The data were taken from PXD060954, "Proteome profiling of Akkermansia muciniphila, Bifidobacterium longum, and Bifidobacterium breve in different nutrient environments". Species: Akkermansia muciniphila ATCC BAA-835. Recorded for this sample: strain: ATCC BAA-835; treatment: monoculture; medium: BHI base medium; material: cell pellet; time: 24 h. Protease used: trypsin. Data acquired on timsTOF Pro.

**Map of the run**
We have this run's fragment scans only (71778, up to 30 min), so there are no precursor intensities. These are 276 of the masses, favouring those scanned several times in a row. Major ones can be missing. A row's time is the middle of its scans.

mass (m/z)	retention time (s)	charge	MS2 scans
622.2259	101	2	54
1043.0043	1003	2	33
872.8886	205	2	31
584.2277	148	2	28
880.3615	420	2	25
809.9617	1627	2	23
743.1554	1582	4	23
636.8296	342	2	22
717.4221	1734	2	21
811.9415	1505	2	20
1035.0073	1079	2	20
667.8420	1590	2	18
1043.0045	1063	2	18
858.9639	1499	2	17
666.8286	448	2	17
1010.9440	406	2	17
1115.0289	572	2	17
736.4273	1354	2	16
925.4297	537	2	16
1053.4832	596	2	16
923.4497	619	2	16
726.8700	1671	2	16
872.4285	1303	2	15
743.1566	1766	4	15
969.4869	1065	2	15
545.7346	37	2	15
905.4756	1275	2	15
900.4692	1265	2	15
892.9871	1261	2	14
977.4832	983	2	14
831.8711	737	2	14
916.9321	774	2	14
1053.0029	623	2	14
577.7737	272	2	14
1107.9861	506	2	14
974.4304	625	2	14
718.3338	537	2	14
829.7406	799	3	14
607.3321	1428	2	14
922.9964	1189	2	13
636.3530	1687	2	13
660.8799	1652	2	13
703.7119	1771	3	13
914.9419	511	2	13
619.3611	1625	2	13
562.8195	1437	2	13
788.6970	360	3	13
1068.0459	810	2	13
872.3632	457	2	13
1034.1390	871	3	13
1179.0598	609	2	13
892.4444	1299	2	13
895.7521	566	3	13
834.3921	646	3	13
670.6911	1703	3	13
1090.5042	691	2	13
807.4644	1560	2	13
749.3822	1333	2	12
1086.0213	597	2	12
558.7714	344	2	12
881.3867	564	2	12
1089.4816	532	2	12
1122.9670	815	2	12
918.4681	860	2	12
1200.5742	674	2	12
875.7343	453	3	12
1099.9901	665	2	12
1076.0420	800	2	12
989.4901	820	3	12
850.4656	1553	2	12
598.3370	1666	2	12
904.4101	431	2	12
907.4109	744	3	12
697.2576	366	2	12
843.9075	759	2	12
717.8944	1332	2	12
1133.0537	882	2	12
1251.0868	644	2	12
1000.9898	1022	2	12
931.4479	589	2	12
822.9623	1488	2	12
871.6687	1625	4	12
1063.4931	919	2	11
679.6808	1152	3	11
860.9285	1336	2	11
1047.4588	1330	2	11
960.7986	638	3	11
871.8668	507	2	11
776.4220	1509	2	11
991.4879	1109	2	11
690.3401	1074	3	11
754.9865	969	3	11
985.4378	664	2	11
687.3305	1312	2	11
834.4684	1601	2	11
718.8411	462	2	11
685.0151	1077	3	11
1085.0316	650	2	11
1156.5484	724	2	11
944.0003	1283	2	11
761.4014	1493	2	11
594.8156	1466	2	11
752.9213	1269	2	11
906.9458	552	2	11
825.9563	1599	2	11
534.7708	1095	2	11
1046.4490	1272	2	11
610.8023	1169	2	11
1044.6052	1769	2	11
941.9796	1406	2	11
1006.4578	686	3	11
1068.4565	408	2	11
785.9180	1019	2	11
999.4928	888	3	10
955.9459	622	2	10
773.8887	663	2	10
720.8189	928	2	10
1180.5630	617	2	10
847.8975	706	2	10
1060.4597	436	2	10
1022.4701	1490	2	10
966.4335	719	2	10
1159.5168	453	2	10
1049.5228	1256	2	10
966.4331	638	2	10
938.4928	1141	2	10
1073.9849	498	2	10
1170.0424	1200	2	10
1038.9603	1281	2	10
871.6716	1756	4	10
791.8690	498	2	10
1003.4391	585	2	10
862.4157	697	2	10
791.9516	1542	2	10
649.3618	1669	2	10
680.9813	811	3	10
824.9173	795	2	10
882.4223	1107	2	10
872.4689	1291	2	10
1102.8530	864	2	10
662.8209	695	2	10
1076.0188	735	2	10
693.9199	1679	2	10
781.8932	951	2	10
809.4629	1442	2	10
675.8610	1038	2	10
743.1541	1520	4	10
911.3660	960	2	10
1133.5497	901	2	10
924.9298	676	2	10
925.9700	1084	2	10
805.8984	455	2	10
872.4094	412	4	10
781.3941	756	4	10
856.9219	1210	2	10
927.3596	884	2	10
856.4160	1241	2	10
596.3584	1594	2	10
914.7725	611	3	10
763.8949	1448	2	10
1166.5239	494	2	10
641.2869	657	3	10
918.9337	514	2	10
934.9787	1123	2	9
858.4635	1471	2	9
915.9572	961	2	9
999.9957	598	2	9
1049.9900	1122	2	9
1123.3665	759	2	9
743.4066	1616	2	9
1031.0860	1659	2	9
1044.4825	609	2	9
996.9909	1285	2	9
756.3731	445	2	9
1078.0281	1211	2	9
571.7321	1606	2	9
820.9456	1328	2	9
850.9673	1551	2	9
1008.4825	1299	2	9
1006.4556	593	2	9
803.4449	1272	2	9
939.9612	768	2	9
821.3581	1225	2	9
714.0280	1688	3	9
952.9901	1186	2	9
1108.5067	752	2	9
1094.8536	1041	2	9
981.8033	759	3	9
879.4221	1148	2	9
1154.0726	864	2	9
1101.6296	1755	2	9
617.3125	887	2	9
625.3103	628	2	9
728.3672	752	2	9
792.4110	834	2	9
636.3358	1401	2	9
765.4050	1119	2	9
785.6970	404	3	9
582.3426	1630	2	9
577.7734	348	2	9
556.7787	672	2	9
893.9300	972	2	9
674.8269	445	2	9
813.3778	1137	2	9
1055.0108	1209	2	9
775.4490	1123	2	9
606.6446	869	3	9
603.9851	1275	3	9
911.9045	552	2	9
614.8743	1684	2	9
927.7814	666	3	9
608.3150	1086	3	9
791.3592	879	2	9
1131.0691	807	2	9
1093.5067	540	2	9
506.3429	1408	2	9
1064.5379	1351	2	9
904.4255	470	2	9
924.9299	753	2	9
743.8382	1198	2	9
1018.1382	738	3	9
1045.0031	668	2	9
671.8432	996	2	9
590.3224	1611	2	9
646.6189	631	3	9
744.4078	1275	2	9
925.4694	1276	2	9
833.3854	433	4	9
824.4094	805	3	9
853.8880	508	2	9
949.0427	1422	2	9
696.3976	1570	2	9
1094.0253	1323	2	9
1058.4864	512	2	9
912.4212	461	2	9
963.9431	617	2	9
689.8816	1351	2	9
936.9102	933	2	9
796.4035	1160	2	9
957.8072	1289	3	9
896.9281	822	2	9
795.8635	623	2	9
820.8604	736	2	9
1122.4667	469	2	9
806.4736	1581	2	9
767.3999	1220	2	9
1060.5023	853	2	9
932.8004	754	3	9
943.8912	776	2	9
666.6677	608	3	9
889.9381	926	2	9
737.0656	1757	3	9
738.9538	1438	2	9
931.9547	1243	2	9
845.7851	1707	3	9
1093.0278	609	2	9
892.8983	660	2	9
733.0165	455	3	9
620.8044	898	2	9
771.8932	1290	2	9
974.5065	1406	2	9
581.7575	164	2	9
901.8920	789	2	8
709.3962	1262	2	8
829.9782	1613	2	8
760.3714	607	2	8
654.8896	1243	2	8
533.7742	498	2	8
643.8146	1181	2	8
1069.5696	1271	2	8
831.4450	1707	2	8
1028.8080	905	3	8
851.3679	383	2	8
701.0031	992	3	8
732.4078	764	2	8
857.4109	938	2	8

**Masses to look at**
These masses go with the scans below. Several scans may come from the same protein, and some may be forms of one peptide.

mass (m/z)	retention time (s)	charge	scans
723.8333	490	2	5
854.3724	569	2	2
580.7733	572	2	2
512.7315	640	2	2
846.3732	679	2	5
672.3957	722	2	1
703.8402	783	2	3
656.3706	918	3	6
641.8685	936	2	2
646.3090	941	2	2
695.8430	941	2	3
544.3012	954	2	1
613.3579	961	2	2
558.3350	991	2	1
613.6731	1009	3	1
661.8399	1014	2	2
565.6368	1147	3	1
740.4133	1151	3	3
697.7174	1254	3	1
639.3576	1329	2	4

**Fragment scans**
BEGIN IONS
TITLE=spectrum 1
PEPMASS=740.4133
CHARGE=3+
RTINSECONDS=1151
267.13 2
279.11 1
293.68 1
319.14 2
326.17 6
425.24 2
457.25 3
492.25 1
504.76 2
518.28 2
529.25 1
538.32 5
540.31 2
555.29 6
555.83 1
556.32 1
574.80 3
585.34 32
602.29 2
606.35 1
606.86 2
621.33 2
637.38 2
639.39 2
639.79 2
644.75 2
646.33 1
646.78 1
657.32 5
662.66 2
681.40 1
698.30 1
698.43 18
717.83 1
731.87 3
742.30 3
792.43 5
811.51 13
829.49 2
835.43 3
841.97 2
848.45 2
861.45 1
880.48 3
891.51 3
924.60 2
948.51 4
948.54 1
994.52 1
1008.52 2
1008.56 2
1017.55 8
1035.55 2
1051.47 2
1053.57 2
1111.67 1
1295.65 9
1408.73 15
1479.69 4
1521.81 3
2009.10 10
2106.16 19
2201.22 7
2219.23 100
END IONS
Best match: IPLDVVNEQTGEIIIPANRK
Certainty: 99%
From: DNA-directed RNA polymerase subunit beta (rpoB, B2UQY2)
Annotated peaks:
326.17	internal-PLD
425.24	internal-PLDV
538.32	b5
555.83	y10^2
585.34	y5
606.35	y11^2
637.38	b6
681.40	y6-NH3
698.43	y6
811.51	y7
880.48	b8
924.60	y8
948.51	y17^2
1008.52	b9
1053.57	y19^2
1295.65	b12
1408.73	b13
1521.81	b14
2009.10	y18
2106.16	y19
2219.23	parent

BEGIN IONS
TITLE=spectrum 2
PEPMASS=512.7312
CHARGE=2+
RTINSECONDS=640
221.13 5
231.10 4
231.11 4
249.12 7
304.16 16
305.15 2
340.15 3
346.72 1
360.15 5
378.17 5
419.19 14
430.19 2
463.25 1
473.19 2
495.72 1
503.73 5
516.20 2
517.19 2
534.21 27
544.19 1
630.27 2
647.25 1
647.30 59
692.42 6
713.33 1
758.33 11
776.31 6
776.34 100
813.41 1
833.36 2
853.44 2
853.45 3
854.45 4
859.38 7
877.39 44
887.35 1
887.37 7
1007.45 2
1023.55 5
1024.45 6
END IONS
Best match: FTELDDER
Certainty: 99%
From: DNA-directed RNA polymerase subunit beta (rpoB, B2UQY2)
Annotated peaks:
221.13	a2
231.11	b2-H2O
249.12	b2
304.16	y2
360.15	b3-H2O
378.17	b3
419.19	y3
430.19	y7-H2O^2
473.19	internal-ELDD
503.73	parent-H2O^2
516.20	y4-H2O
517.19	y4-NH3
534.21	y4
630.27	y5-NH3
647.30	y5
758.33	y6-H2O
776.34	y6
859.38	y7-H2O
877.39	y7
1024.45	parent

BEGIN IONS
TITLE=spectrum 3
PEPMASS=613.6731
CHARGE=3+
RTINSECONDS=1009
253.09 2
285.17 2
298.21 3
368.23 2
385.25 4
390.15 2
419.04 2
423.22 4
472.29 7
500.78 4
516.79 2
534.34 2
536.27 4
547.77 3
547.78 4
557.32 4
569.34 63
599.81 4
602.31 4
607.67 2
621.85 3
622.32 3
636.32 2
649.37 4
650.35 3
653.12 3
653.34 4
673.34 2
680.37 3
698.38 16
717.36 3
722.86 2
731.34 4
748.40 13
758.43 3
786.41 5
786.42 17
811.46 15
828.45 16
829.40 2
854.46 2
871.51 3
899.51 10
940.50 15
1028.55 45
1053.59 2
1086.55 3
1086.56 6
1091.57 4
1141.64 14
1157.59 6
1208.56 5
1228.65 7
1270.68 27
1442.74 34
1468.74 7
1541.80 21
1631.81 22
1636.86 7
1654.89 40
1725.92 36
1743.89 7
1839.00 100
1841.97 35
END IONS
Best match: LALVHDHIEIEPSPIR
Certainty: 99%
From: DNA-directed RNA polymerase subunit beta (rpoB, B2UQY2)
Annotated peaks:
253.09	internal-HD
285.17	y5^2
298.21	b3
368.23	y3-NH3
390.15	internal-HDH
472.29	y4
534.34	b5
569.34	y5
607.67	parent-H2O^3
649.37	b6
653.34	y11^2
680.37	y6-H2O
698.38	y6
758.43	a7
786.42	b7
811.46	y7
854.46	y15-H2O^2
871.51	a8
899.51	b8
940.50	y8
1028.55	b9
1053.59	y9
1141.64	b10
1270.68	b11
1442.74	y12
1541.80	y13
1654.89	y14
1725.92	y15
1839.00	parent

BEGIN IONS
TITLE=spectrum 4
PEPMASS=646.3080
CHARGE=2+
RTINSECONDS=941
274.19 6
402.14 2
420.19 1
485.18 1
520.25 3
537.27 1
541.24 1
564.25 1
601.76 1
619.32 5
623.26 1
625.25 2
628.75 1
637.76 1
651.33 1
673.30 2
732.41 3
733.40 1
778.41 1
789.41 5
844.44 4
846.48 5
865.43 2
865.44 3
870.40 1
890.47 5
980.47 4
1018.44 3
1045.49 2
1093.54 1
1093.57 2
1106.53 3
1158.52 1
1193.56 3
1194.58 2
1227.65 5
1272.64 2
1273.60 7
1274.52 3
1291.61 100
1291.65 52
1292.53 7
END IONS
Best match: PSGC(+57.02)TGIVMDVR
Certainty: 90%
From: DNA-directed RNA polymerase subunit beta (rpoB, B2UQY2)
Annotated peaks:
274.19	y2
402.14	b4
485.18	b5-H2O
520.25	y4
619.32	y5
673.30	b7
732.41	y6
890.47	y8
1018.44	b10
1291.61	parent

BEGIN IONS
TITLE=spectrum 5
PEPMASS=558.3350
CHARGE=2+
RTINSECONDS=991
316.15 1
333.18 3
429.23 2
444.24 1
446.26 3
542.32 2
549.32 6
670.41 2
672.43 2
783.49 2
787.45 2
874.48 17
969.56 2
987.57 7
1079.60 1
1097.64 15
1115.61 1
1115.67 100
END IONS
Best match: KLSDILLGEK
Certainty: 99%
From: DNA-directed RNA polymerase subunit beta (rpoB, B2UQY2)
Annotated peaks:
316.15	y3-NH3
333.18	y3
429.23	y4-NH3
444.24	b4
446.26	y4
542.32	y5-NH3
670.41	b6
672.43	y6
783.49	b7
787.45	y7
874.48	y8
969.56	b9
987.57	y9
1115.67	parent

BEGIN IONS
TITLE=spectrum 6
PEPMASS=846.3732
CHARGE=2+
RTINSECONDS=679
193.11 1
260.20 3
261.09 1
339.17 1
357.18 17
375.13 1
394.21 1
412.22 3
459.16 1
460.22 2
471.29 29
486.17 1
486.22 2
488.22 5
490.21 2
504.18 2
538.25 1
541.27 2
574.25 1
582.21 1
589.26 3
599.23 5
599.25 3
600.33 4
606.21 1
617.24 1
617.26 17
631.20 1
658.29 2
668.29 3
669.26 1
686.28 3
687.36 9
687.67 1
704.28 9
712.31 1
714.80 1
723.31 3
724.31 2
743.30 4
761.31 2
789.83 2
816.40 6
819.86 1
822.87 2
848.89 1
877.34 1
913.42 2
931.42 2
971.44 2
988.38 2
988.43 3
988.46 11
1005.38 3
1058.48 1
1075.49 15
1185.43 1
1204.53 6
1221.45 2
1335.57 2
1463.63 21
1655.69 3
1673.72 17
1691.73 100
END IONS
Best match: LDQMESGDESEPGGLK
Certainty: 99%
From: DNA-directed RNA polymerase subunit beta (rpoB, B2UQY2)
Annotated peaks:
260.20	y2
261.09	internal-ME
339.17	b3-H2O
357.18	b3
375.13	internal-DQM
460.22	a4
471.29	y5
486.22	y10-NH3^2
488.22	b4
504.18	internal-DQME
538.25	y11^2
589.26	a5
599.25	b5-H2O
600.33	y6
617.26	b5
668.29	y13^2
686.28	b6-H2O
687.36	y7
704.28	b6
723.31	y14-H2O^2
743.30	b7-H2O
761.31	b7
789.83	y15^2
816.40	y8
913.42	y9-H2O
931.42	y9
971.44	y10-NH3
988.46	y10
1005.38	b9
1075.49	y11
1204.53	y12
1221.45	b11
1335.57	y13
1463.63	y14
1691.73	parent

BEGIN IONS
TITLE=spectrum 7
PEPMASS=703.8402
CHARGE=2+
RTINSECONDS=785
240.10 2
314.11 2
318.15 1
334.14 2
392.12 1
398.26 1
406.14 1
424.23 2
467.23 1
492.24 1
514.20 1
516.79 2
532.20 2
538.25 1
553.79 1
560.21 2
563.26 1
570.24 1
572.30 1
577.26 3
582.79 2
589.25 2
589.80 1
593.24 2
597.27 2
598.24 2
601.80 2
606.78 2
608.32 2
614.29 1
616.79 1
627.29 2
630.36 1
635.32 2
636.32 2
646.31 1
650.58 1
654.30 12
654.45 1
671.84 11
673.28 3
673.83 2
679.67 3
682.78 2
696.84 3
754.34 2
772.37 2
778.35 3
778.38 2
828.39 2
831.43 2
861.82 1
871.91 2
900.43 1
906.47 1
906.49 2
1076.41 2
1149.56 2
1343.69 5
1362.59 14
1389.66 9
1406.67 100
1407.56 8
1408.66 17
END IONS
Best match: VPSGC(+57.02)TGIVM(+15.99)DVR
Certainty: 90%
From: DNA-directed RNA polymerase subunit beta (rpoB, B2UQY2)
Annotated peaks:
597.27	y11-NH3^2
635.32	y5
654.30	y12^2
671.84	parent-CH4SO^2
754.34	b8-H2O
772.37	b8
906.47	y8
1406.67	parent

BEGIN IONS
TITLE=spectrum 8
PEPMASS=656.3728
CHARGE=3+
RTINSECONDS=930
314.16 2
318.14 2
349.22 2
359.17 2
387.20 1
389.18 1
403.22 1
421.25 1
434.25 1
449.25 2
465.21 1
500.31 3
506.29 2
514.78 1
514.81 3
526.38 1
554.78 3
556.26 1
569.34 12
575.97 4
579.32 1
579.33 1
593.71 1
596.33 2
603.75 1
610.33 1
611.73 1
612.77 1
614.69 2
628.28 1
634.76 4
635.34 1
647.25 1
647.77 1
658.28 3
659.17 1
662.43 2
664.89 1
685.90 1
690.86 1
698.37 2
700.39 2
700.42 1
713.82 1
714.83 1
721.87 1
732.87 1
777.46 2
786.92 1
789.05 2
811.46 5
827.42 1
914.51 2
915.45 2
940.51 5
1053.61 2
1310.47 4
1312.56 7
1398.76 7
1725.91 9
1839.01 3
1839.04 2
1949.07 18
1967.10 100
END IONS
Relative to scan 3, this peptide measures about 128.10 Da heavier. The peaks in common include that scan's y5, y6, y7, y8, y9 and y15. Moved by the same mass: scan 3's b5 to 662.43 (b6 here), b6 to 777.46 (b7 here), b7 to 914.51 (b8 here), b11 to 1398.76 (b12 here).
Best match: KLALVHDHIEIEPSPIR
Certainty: 99%
From: DNA-directed RNA polymerase subunit beta (rpoB, B2UQY2)
Annotated peaks:
449.25	b8-NH3^2
569.34	y5
575.97	y15^3
662.43	b6
698.37	y6
721.87	y12^2
777.46	b7
811.46	y7
914.51	b8
940.51	y8
1053.61	y9
1398.76	b12
1725.91	y15
1839.01	y16
1967.10	parent

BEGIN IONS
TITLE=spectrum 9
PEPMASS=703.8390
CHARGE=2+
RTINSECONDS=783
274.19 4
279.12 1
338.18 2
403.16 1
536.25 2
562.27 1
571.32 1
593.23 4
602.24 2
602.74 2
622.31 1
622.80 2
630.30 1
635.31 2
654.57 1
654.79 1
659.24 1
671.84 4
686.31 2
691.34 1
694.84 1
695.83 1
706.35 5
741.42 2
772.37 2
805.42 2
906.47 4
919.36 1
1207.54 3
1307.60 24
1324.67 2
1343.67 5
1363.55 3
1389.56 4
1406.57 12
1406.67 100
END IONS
The same precursor as scan 7 and at about the same time. The peaks in common include scan 7's b8, y5 and y8.
Best match: VPSGC(+57.02)TGIVM(+15.99)DVR
Certainty: 99%
From: DNA-directed RNA polymerase subunit beta (rpoB, B2UQY2)
Annotated peaks:
274.19	y2
536.25	y4
562.27	y10^2
635.31	y5
671.84	parent-CH4SO^2
694.84	parent-H2O^2
741.42	y7-CH4SO
772.37	b8
805.42	y7
906.47	y8
1307.60	y12
1406.67	parent

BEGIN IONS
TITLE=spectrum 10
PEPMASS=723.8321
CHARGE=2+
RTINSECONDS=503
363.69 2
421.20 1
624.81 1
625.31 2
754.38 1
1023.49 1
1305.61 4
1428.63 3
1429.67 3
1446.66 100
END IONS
Best match: FTELDDEREHR
Certainty: 60%
From: DNA-directed RNA polymerase subunit beta (rpoB, B2UQY2), if the peptide is right
Annotated peaks:
363.69	y5^2
421.20	y6^2
1446.66	parent

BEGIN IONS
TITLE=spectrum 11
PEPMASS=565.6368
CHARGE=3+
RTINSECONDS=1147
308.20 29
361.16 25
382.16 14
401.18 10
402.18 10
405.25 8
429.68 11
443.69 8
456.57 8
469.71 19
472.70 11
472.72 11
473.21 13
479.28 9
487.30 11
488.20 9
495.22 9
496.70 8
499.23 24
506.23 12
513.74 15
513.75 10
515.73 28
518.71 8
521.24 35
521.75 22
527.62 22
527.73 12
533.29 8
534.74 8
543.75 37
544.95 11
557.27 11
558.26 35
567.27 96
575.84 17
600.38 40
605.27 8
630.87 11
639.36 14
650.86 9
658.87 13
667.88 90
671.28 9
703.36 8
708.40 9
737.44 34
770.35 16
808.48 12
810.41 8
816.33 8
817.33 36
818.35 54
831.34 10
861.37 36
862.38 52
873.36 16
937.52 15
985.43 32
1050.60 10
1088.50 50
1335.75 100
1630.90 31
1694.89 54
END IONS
Best match: M(+15.99)NVGQVLEAHLGIAAR
Certainty: 99%
From: DNA-directed RNA polymerase subunit beta (rpoB, B2UQY2)
Annotated peaks:
361.16	b3
487.30	y5
600.38	y6
639.36	y12^2
658.87	y13-H2O^2
667.88	y13^2
737.44	y7
808.48	y8
937.52	y9
1050.60	y10
1694.89	parent

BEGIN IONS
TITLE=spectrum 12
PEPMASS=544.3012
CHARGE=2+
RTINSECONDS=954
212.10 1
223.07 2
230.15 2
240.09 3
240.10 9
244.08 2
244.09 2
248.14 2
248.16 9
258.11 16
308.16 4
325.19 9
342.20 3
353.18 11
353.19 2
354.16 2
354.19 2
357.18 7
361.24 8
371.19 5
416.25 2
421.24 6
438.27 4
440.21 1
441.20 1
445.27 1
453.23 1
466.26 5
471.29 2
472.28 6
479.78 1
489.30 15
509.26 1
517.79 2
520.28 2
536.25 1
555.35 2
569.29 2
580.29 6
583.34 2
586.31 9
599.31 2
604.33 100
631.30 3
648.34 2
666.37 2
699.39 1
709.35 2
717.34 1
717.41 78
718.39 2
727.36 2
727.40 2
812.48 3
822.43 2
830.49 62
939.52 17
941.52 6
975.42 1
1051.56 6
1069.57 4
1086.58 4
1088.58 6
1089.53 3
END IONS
Best match: EQLIDQLTK
Certainty: 99%
From: DNA-directed RNA polymerase subunit beta (rpoB, B2UQY2)
Annotated peaks:
230.15	y2-H2O
240.10	b2-H2O
244.09	internal-DQ
248.16	y2
258.11	b2
342.20	internal-LID
353.18	b3-H2O
354.16	b3-NH3
357.18	internal-IDQ
361.24	y3
371.19	b3
466.26	b4-H2O
471.29	y4-H2O
472.28	y4-NH3
479.78	y8^2
489.30	y4
599.31	b5
604.33	y5
709.35	b6-H2O
717.41	y6
727.36	b6
812.48	y7-H2O
822.43	b7-H2O
830.49	y7
941.52	y8-NH3

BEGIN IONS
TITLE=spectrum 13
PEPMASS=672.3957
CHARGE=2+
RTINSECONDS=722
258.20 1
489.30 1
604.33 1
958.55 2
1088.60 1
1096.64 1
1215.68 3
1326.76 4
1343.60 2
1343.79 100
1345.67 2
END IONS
Best match: KKEQLIDQLTK
Certainty: 90%
From: DNA-directed RNA polymerase subunit beta (rpoB, B2UQY2)
Annotated peaks:
489.30	y4
604.33	y5
958.55	y8
1096.64	b9
1215.68	y10
1343.79	parent

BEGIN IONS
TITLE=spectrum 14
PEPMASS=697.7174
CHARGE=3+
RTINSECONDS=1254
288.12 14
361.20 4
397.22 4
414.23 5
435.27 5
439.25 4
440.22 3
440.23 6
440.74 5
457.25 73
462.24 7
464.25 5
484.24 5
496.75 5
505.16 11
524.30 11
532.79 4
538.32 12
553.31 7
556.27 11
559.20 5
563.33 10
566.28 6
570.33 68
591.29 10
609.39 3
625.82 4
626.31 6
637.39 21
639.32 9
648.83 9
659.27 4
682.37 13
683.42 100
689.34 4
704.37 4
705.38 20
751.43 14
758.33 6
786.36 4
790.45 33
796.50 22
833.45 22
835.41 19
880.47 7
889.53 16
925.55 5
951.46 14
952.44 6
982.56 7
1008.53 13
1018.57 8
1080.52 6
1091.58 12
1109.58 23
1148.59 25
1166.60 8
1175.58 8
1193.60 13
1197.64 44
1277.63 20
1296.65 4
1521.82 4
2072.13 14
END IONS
Compared with scan 1, the neutral mass is about 128.09 Da lighter. Recurring here: scan 1's b5, b6, b8, b9 and b14. Shifted by that mass: that scan's y5 to 457.25 (y4 here), y6 to 570.33 (y5 here), y7 to 683.42 (y6 here), y8 to 796.50 (y7 here).
Best match: IPLDVVNEQTGEIIIPANR
Certainty: 99%
From: DNA-directed RNA polymerase subunit beta (rpoB, B2UQY2)
Annotated peaks:
288.12	internal-TGE
439.25	b4
440.23	y4-NH3
457.25	y4
524.30	internal-PLDVV
538.32	b5
553.31	y5-NH3
570.33	y5
609.39	a6
637.39	b6
683.42	y6
751.43	b7
796.50	y7
880.47	b8
925.55	y8
982.56	y9
1008.53	b9
1091.58	b10-H2O
1109.58	b10
1148.59	b11-H2O
1166.60	b11
1277.63	b12-H2O
1521.82	b14
Likely interfering peptide: EDMEVVQQIFR/2 at m/z 697.34, with y3 435.27, b4 505.16, y4 563.33, y6 790.45, y7 889.53, y8 1018.57

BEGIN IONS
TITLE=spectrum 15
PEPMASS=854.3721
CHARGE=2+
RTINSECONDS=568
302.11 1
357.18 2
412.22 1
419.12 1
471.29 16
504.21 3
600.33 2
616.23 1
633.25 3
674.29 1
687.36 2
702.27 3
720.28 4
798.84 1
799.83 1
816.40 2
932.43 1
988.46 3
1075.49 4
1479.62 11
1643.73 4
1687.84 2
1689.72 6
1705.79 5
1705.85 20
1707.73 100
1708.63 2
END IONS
Relative to scan 6, this peptide measures about 16.00 Da heavier. The peaks in common include scan 6's b3, y5, y6, y7, y10 and y11. Moved by the same mass: that scan's b4 to 504.21, b5 to 633.25, b6 to 720.28, y14 to 1479.62.
Best match: LDQM(+15.99)ESGDESEPGGLK
Certainty: 99%
From: DNA-directed RNA polymerase subunit beta (rpoB, B2UQY2)
Annotated peaks:
357.18	b3
471.29	y5
504.21	b4
600.33	y6
616.23	b5-NH3
633.25	b5
687.36	y7
702.27	b6-H2O
720.28	b6
988.46	y10
1075.49	y11
1479.62	y14
1707.73	parent

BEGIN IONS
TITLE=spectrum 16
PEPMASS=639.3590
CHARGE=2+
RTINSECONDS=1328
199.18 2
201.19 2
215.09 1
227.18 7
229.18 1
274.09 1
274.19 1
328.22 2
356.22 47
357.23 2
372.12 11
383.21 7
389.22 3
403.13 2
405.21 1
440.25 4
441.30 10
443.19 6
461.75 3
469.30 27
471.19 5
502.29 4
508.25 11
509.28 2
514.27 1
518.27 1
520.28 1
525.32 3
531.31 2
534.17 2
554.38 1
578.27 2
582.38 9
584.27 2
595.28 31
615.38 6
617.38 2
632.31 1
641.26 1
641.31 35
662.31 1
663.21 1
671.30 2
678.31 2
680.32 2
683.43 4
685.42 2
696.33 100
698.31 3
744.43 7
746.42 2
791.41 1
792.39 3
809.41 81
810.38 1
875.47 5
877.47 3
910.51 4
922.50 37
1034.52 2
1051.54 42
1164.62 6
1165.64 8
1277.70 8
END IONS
Best match: ILEIITSFEGR
Certainty: 99%
From: DNA-directed RNA polymerase subunit beta (rpoB, B2UQY2)
Annotated peaks:
199.18	a2
227.18	b2
328.22	a3
356.22	b3
405.21	y7^2
441.30	a4
461.75	y8^2
469.30	b4
508.25	y4
582.38	b5
595.28	y5
683.43	b6
696.33	y6
791.41	y7-H2O
792.39	y7-NH3
809.41	y7
922.50	y8
1034.52	y9-NH3
1051.54	y9
1164.62	y10
1277.70	parent

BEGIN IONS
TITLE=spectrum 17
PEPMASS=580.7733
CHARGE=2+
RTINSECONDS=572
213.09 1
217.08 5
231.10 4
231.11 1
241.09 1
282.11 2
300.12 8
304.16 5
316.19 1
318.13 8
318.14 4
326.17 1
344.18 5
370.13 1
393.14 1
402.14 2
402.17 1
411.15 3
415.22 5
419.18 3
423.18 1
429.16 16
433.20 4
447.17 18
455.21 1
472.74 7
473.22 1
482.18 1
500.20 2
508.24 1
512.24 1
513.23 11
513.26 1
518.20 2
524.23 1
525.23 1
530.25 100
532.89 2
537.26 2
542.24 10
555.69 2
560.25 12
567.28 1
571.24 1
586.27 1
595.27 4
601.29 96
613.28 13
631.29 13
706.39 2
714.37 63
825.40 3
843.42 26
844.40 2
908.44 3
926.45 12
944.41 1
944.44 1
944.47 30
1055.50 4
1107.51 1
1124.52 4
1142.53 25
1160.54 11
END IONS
Best match: SETELAPEER
Certainty: 99%
From: DNA-directed RNA polymerase subunit beta (rpoB, B2UQY2)
Annotated peaks:
217.08	b2
231.10	internal-ET
300.12	b3-H2O
304.16	y2
318.13	b3
344.18	internal-TEL
415.22	internal-TELA
419.18	a4
429.16	b4-H2O
433.20	y3
447.17	b4
472.74	y8^2
473.22	internal-ETEL
512.24	y4-H2O
513.23	y4-NH3
530.25	y4
537.26	y9^2
542.24	b5-H2O
560.25	b5
601.29	y5
613.28	b6-H2O
631.29	b6
714.37	y6
825.40	y7-H2O
843.42	y7
926.45	y8-H2O
944.47	y8
1055.50	y9-H2O
1160.54	parent

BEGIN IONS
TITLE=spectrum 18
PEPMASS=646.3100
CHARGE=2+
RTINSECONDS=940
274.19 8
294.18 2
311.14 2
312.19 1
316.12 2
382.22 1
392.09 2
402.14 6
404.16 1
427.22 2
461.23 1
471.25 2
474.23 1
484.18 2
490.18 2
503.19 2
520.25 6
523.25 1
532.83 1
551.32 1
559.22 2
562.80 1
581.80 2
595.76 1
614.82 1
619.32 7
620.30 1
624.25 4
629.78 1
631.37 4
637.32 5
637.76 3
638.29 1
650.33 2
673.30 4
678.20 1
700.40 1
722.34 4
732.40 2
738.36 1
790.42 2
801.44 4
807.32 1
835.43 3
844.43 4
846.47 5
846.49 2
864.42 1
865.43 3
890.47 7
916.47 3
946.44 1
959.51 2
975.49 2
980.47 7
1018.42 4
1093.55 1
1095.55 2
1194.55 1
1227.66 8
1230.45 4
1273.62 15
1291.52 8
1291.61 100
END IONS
Same precursor as scan 4 and at about the same time. The peaks in common include that scan's b4, b7, b10, y2, y4, y5, y6 and y8.
Best match: PSGC(+57.02)TGIVMDVR
Certainty: 99%
From: DNA-directed RNA polymerase subunit beta (rpoB, B2UQY2)
Annotated peaks:
274.19	y2
402.14	b4
503.19	b5
520.25	y4
619.32	y5
673.30	b7
732.40	y6
890.47	y8
1018.42	b10
1194.55	y11

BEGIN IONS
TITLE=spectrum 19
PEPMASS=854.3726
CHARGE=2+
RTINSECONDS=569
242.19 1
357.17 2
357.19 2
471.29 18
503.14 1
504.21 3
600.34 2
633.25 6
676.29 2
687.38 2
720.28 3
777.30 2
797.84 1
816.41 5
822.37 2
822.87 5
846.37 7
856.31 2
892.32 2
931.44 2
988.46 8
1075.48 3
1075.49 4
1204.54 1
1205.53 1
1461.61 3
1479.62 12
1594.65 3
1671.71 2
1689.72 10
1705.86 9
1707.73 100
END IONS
The same precursor as scan 15 and at about the same time. Recurring here: scan 15's b5, b6, y5, y6, y7, y10, y11 and y14.
Best match: LDQM(+15.99)ESGDESEPGGLK
Certainty: 99%
From: DNA-directed RNA polymerase subunit beta (rpoB, B2UQY2)
Annotated peaks:
357.17	b3
471.29	y5
504.21	b4
600.34	y6
633.25	b5
676.29	y13^2
687.38	y7
720.28	b6
777.30	b7
797.84	y15^2
816.41	y8
822.37	parent-CH4SO^2
892.32	b8
931.44	y9
988.46	y10
1075.49	y11
1204.54	y12
1205.53	y12 M+1
1461.61	y14-H2O
1479.62	y14
1594.65	y15
1707.73	parent

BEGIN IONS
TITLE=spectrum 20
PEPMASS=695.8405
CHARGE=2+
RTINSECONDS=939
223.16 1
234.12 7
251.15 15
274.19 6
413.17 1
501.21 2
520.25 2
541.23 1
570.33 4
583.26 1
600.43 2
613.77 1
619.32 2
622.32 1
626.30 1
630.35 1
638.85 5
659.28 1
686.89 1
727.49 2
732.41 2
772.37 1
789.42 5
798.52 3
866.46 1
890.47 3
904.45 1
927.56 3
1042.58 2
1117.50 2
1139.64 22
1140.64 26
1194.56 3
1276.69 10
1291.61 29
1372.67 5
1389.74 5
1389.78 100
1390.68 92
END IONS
Against scan 9, this peptide measures about 16.00 Da lighter. Shared peaks include that scan's b8 and y2. Moved by the same mass: scan 9's y4 to 520.25, y5 to 619.32, y7 to 789.42, y8 to 890.47, y12 to 1291.61.
Best match: VPSGC(+57.02)TGIVMDVR
Certainty: 99%
From: DNA-directed RNA polymerase subunit beta (rpoB, B2UQY2)
Annotated peaks:
274.19	y2
501.21	b5
520.25	y4
619.32	y5
659.28	b7
732.41	y6
772.37	b8
789.42	y7
890.47	y8
1117.50	b11
1194.56	y11
1291.61	y12
1390.68	parent
Likely interfering peptide: LHPDEAQLIVVR/2 at m/z 695.39, with b2 251.15, y6 727.49, y7 798.52, b8 904.45, y8 927.56, y9 1042.58, y10 1139.64, y11 1276.69

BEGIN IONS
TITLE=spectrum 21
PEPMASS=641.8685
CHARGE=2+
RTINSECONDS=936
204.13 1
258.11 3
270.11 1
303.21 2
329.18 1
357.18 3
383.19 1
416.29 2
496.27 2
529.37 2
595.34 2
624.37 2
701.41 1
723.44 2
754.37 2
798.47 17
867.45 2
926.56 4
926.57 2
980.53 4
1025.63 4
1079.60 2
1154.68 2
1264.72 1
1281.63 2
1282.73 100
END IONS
Best match: GAEVKPGDILVGK
Certainty: 99%
From: DNA-directed RNA polymerase subunit beta (rpoB, B2UQY2)
Annotated peaks:
204.13	y2
258.11	b3
270.11	internal-PGD
303.21	y3
329.18	a4
357.18	b4
383.19	internal-PGDI
416.29	y4
529.37	y5
595.34	internal-PGDILV
701.41	y7
754.37	b8
798.47	y8
867.45	b9
926.57	y9
980.53	b10
1025.63	y10
1079.60	b11
1154.68	y11
1282.73	parent

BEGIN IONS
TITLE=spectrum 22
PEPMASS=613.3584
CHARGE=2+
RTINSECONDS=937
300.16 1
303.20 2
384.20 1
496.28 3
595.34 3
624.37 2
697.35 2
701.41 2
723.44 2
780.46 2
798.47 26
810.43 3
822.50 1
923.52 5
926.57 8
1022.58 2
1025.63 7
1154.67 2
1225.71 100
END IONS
Against scan 21, the neutral mass is about 57.02 Da lighter. Recurring here: scan 21's y3, y7, y8, y9, y10 and y11. Shifted by that mass: that scan's b4 to 300.16 (b3 here), b8 to 697.35 (b7 here), b9 to 810.43 (b8 here), b10 to 923.52 (b9 here), b11 to 1022.58 (b10 here).
Best match: AEVKPGDILVGK
Certainty: 99%
From: DNA-directed RNA polymerase subunit beta (rpoB, B2UQY2)
Annotated peaks:
300.16	b3
303.20	y3
496.28	internal-PGDIL
595.34	internal-PGDILV
697.35	b7
701.41	y7
780.46	y8-H2O
798.47	y8
810.43	b8
923.52	b9
926.57	y9
1022.58	b10
1025.63	y10
1154.67	y11
1225.71	parent

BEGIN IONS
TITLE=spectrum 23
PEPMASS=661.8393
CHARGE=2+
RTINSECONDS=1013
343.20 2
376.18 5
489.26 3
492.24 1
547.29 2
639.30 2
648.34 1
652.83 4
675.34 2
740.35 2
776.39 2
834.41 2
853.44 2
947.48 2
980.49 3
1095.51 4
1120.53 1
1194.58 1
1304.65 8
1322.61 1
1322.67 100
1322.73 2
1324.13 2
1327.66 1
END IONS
Best match: KVDGFTWIGDGK
Certainty: 99%
From: DNA-directed RNA polymerase subunit beta (rpoB, B2UQY2)
Annotated peaks:
343.20	b3
376.18	y4
489.26	y5
547.29	b5
648.34	b6
652.83	parent-H2O^2
675.34	y6
776.39	y7
834.41	b7
947.48	b8
980.49	y9
1095.51	y10
1194.58	y11
1322.67	parent
Likely interfering peptide: VLEQLTFSTER/2 at m/z 661.85, with y4 492.24, y5 639.30, y6 740.35, y7 853.44

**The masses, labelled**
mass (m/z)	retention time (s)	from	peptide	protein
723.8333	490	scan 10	FTELDDEREHR (uncertain)	rpoB, if the peptide is right
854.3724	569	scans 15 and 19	LDQM(+15.99)ESGDESEPGGLK	rpoB
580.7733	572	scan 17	SETELAPEER	rpoB
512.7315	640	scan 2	FTELDDER	rpoB
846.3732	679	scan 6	LDQMESGDESEPGGLK	rpoB
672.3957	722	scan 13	KKEQLIDQLTK	rpoB
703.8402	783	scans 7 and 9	VPSGC(+57.02)TGIVM(+15.99)DVR	rpoB
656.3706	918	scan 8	KLALVHDHIEIEPSPIR	rpoB
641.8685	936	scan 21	GAEVKPGDILVGK	rpoB
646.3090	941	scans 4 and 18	PSGC(+57.02)TGIVMDVR	rpoB
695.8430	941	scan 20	VPSGC(+57.02)TGIVMDVR	rpoB
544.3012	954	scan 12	EQLIDQLTK	rpoB
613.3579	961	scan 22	AEVKPGDILVGK	rpoB
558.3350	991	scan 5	KLSDILLGEK	rpoB
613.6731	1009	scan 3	LALVHDHIEIEPSPIR	rpoB
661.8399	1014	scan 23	KVDGFTWIGDGK	rpoB
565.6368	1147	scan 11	M(+15.99)NVGQVLEAHLGIAAR	rpoB
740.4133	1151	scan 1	IPLDVVNEQTGEIIIPANRK	rpoB
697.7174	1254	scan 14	IPLDVVNEQTGEIIIPANR	rpoB
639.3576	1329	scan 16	ILEIITSFEGR	rpoB

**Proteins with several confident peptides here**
- Scans 1, 2, 3, 4, 5, 6, 7, 8, 9, 11, 12, 13, 14, 15, 16, 17, 18, 19, 20, 21, 22 and 23: 17 peptides of DNA-directed RNA polymerase subunit beta (rpoB, B2UQY2). These scans cover residues 822-834, 839-848, 868-880, 914-954, 962-978, 981-999, 1003-1018, 1077-1092 and 1120-1131 of its 1312 residues. Scan 10 may belong here too.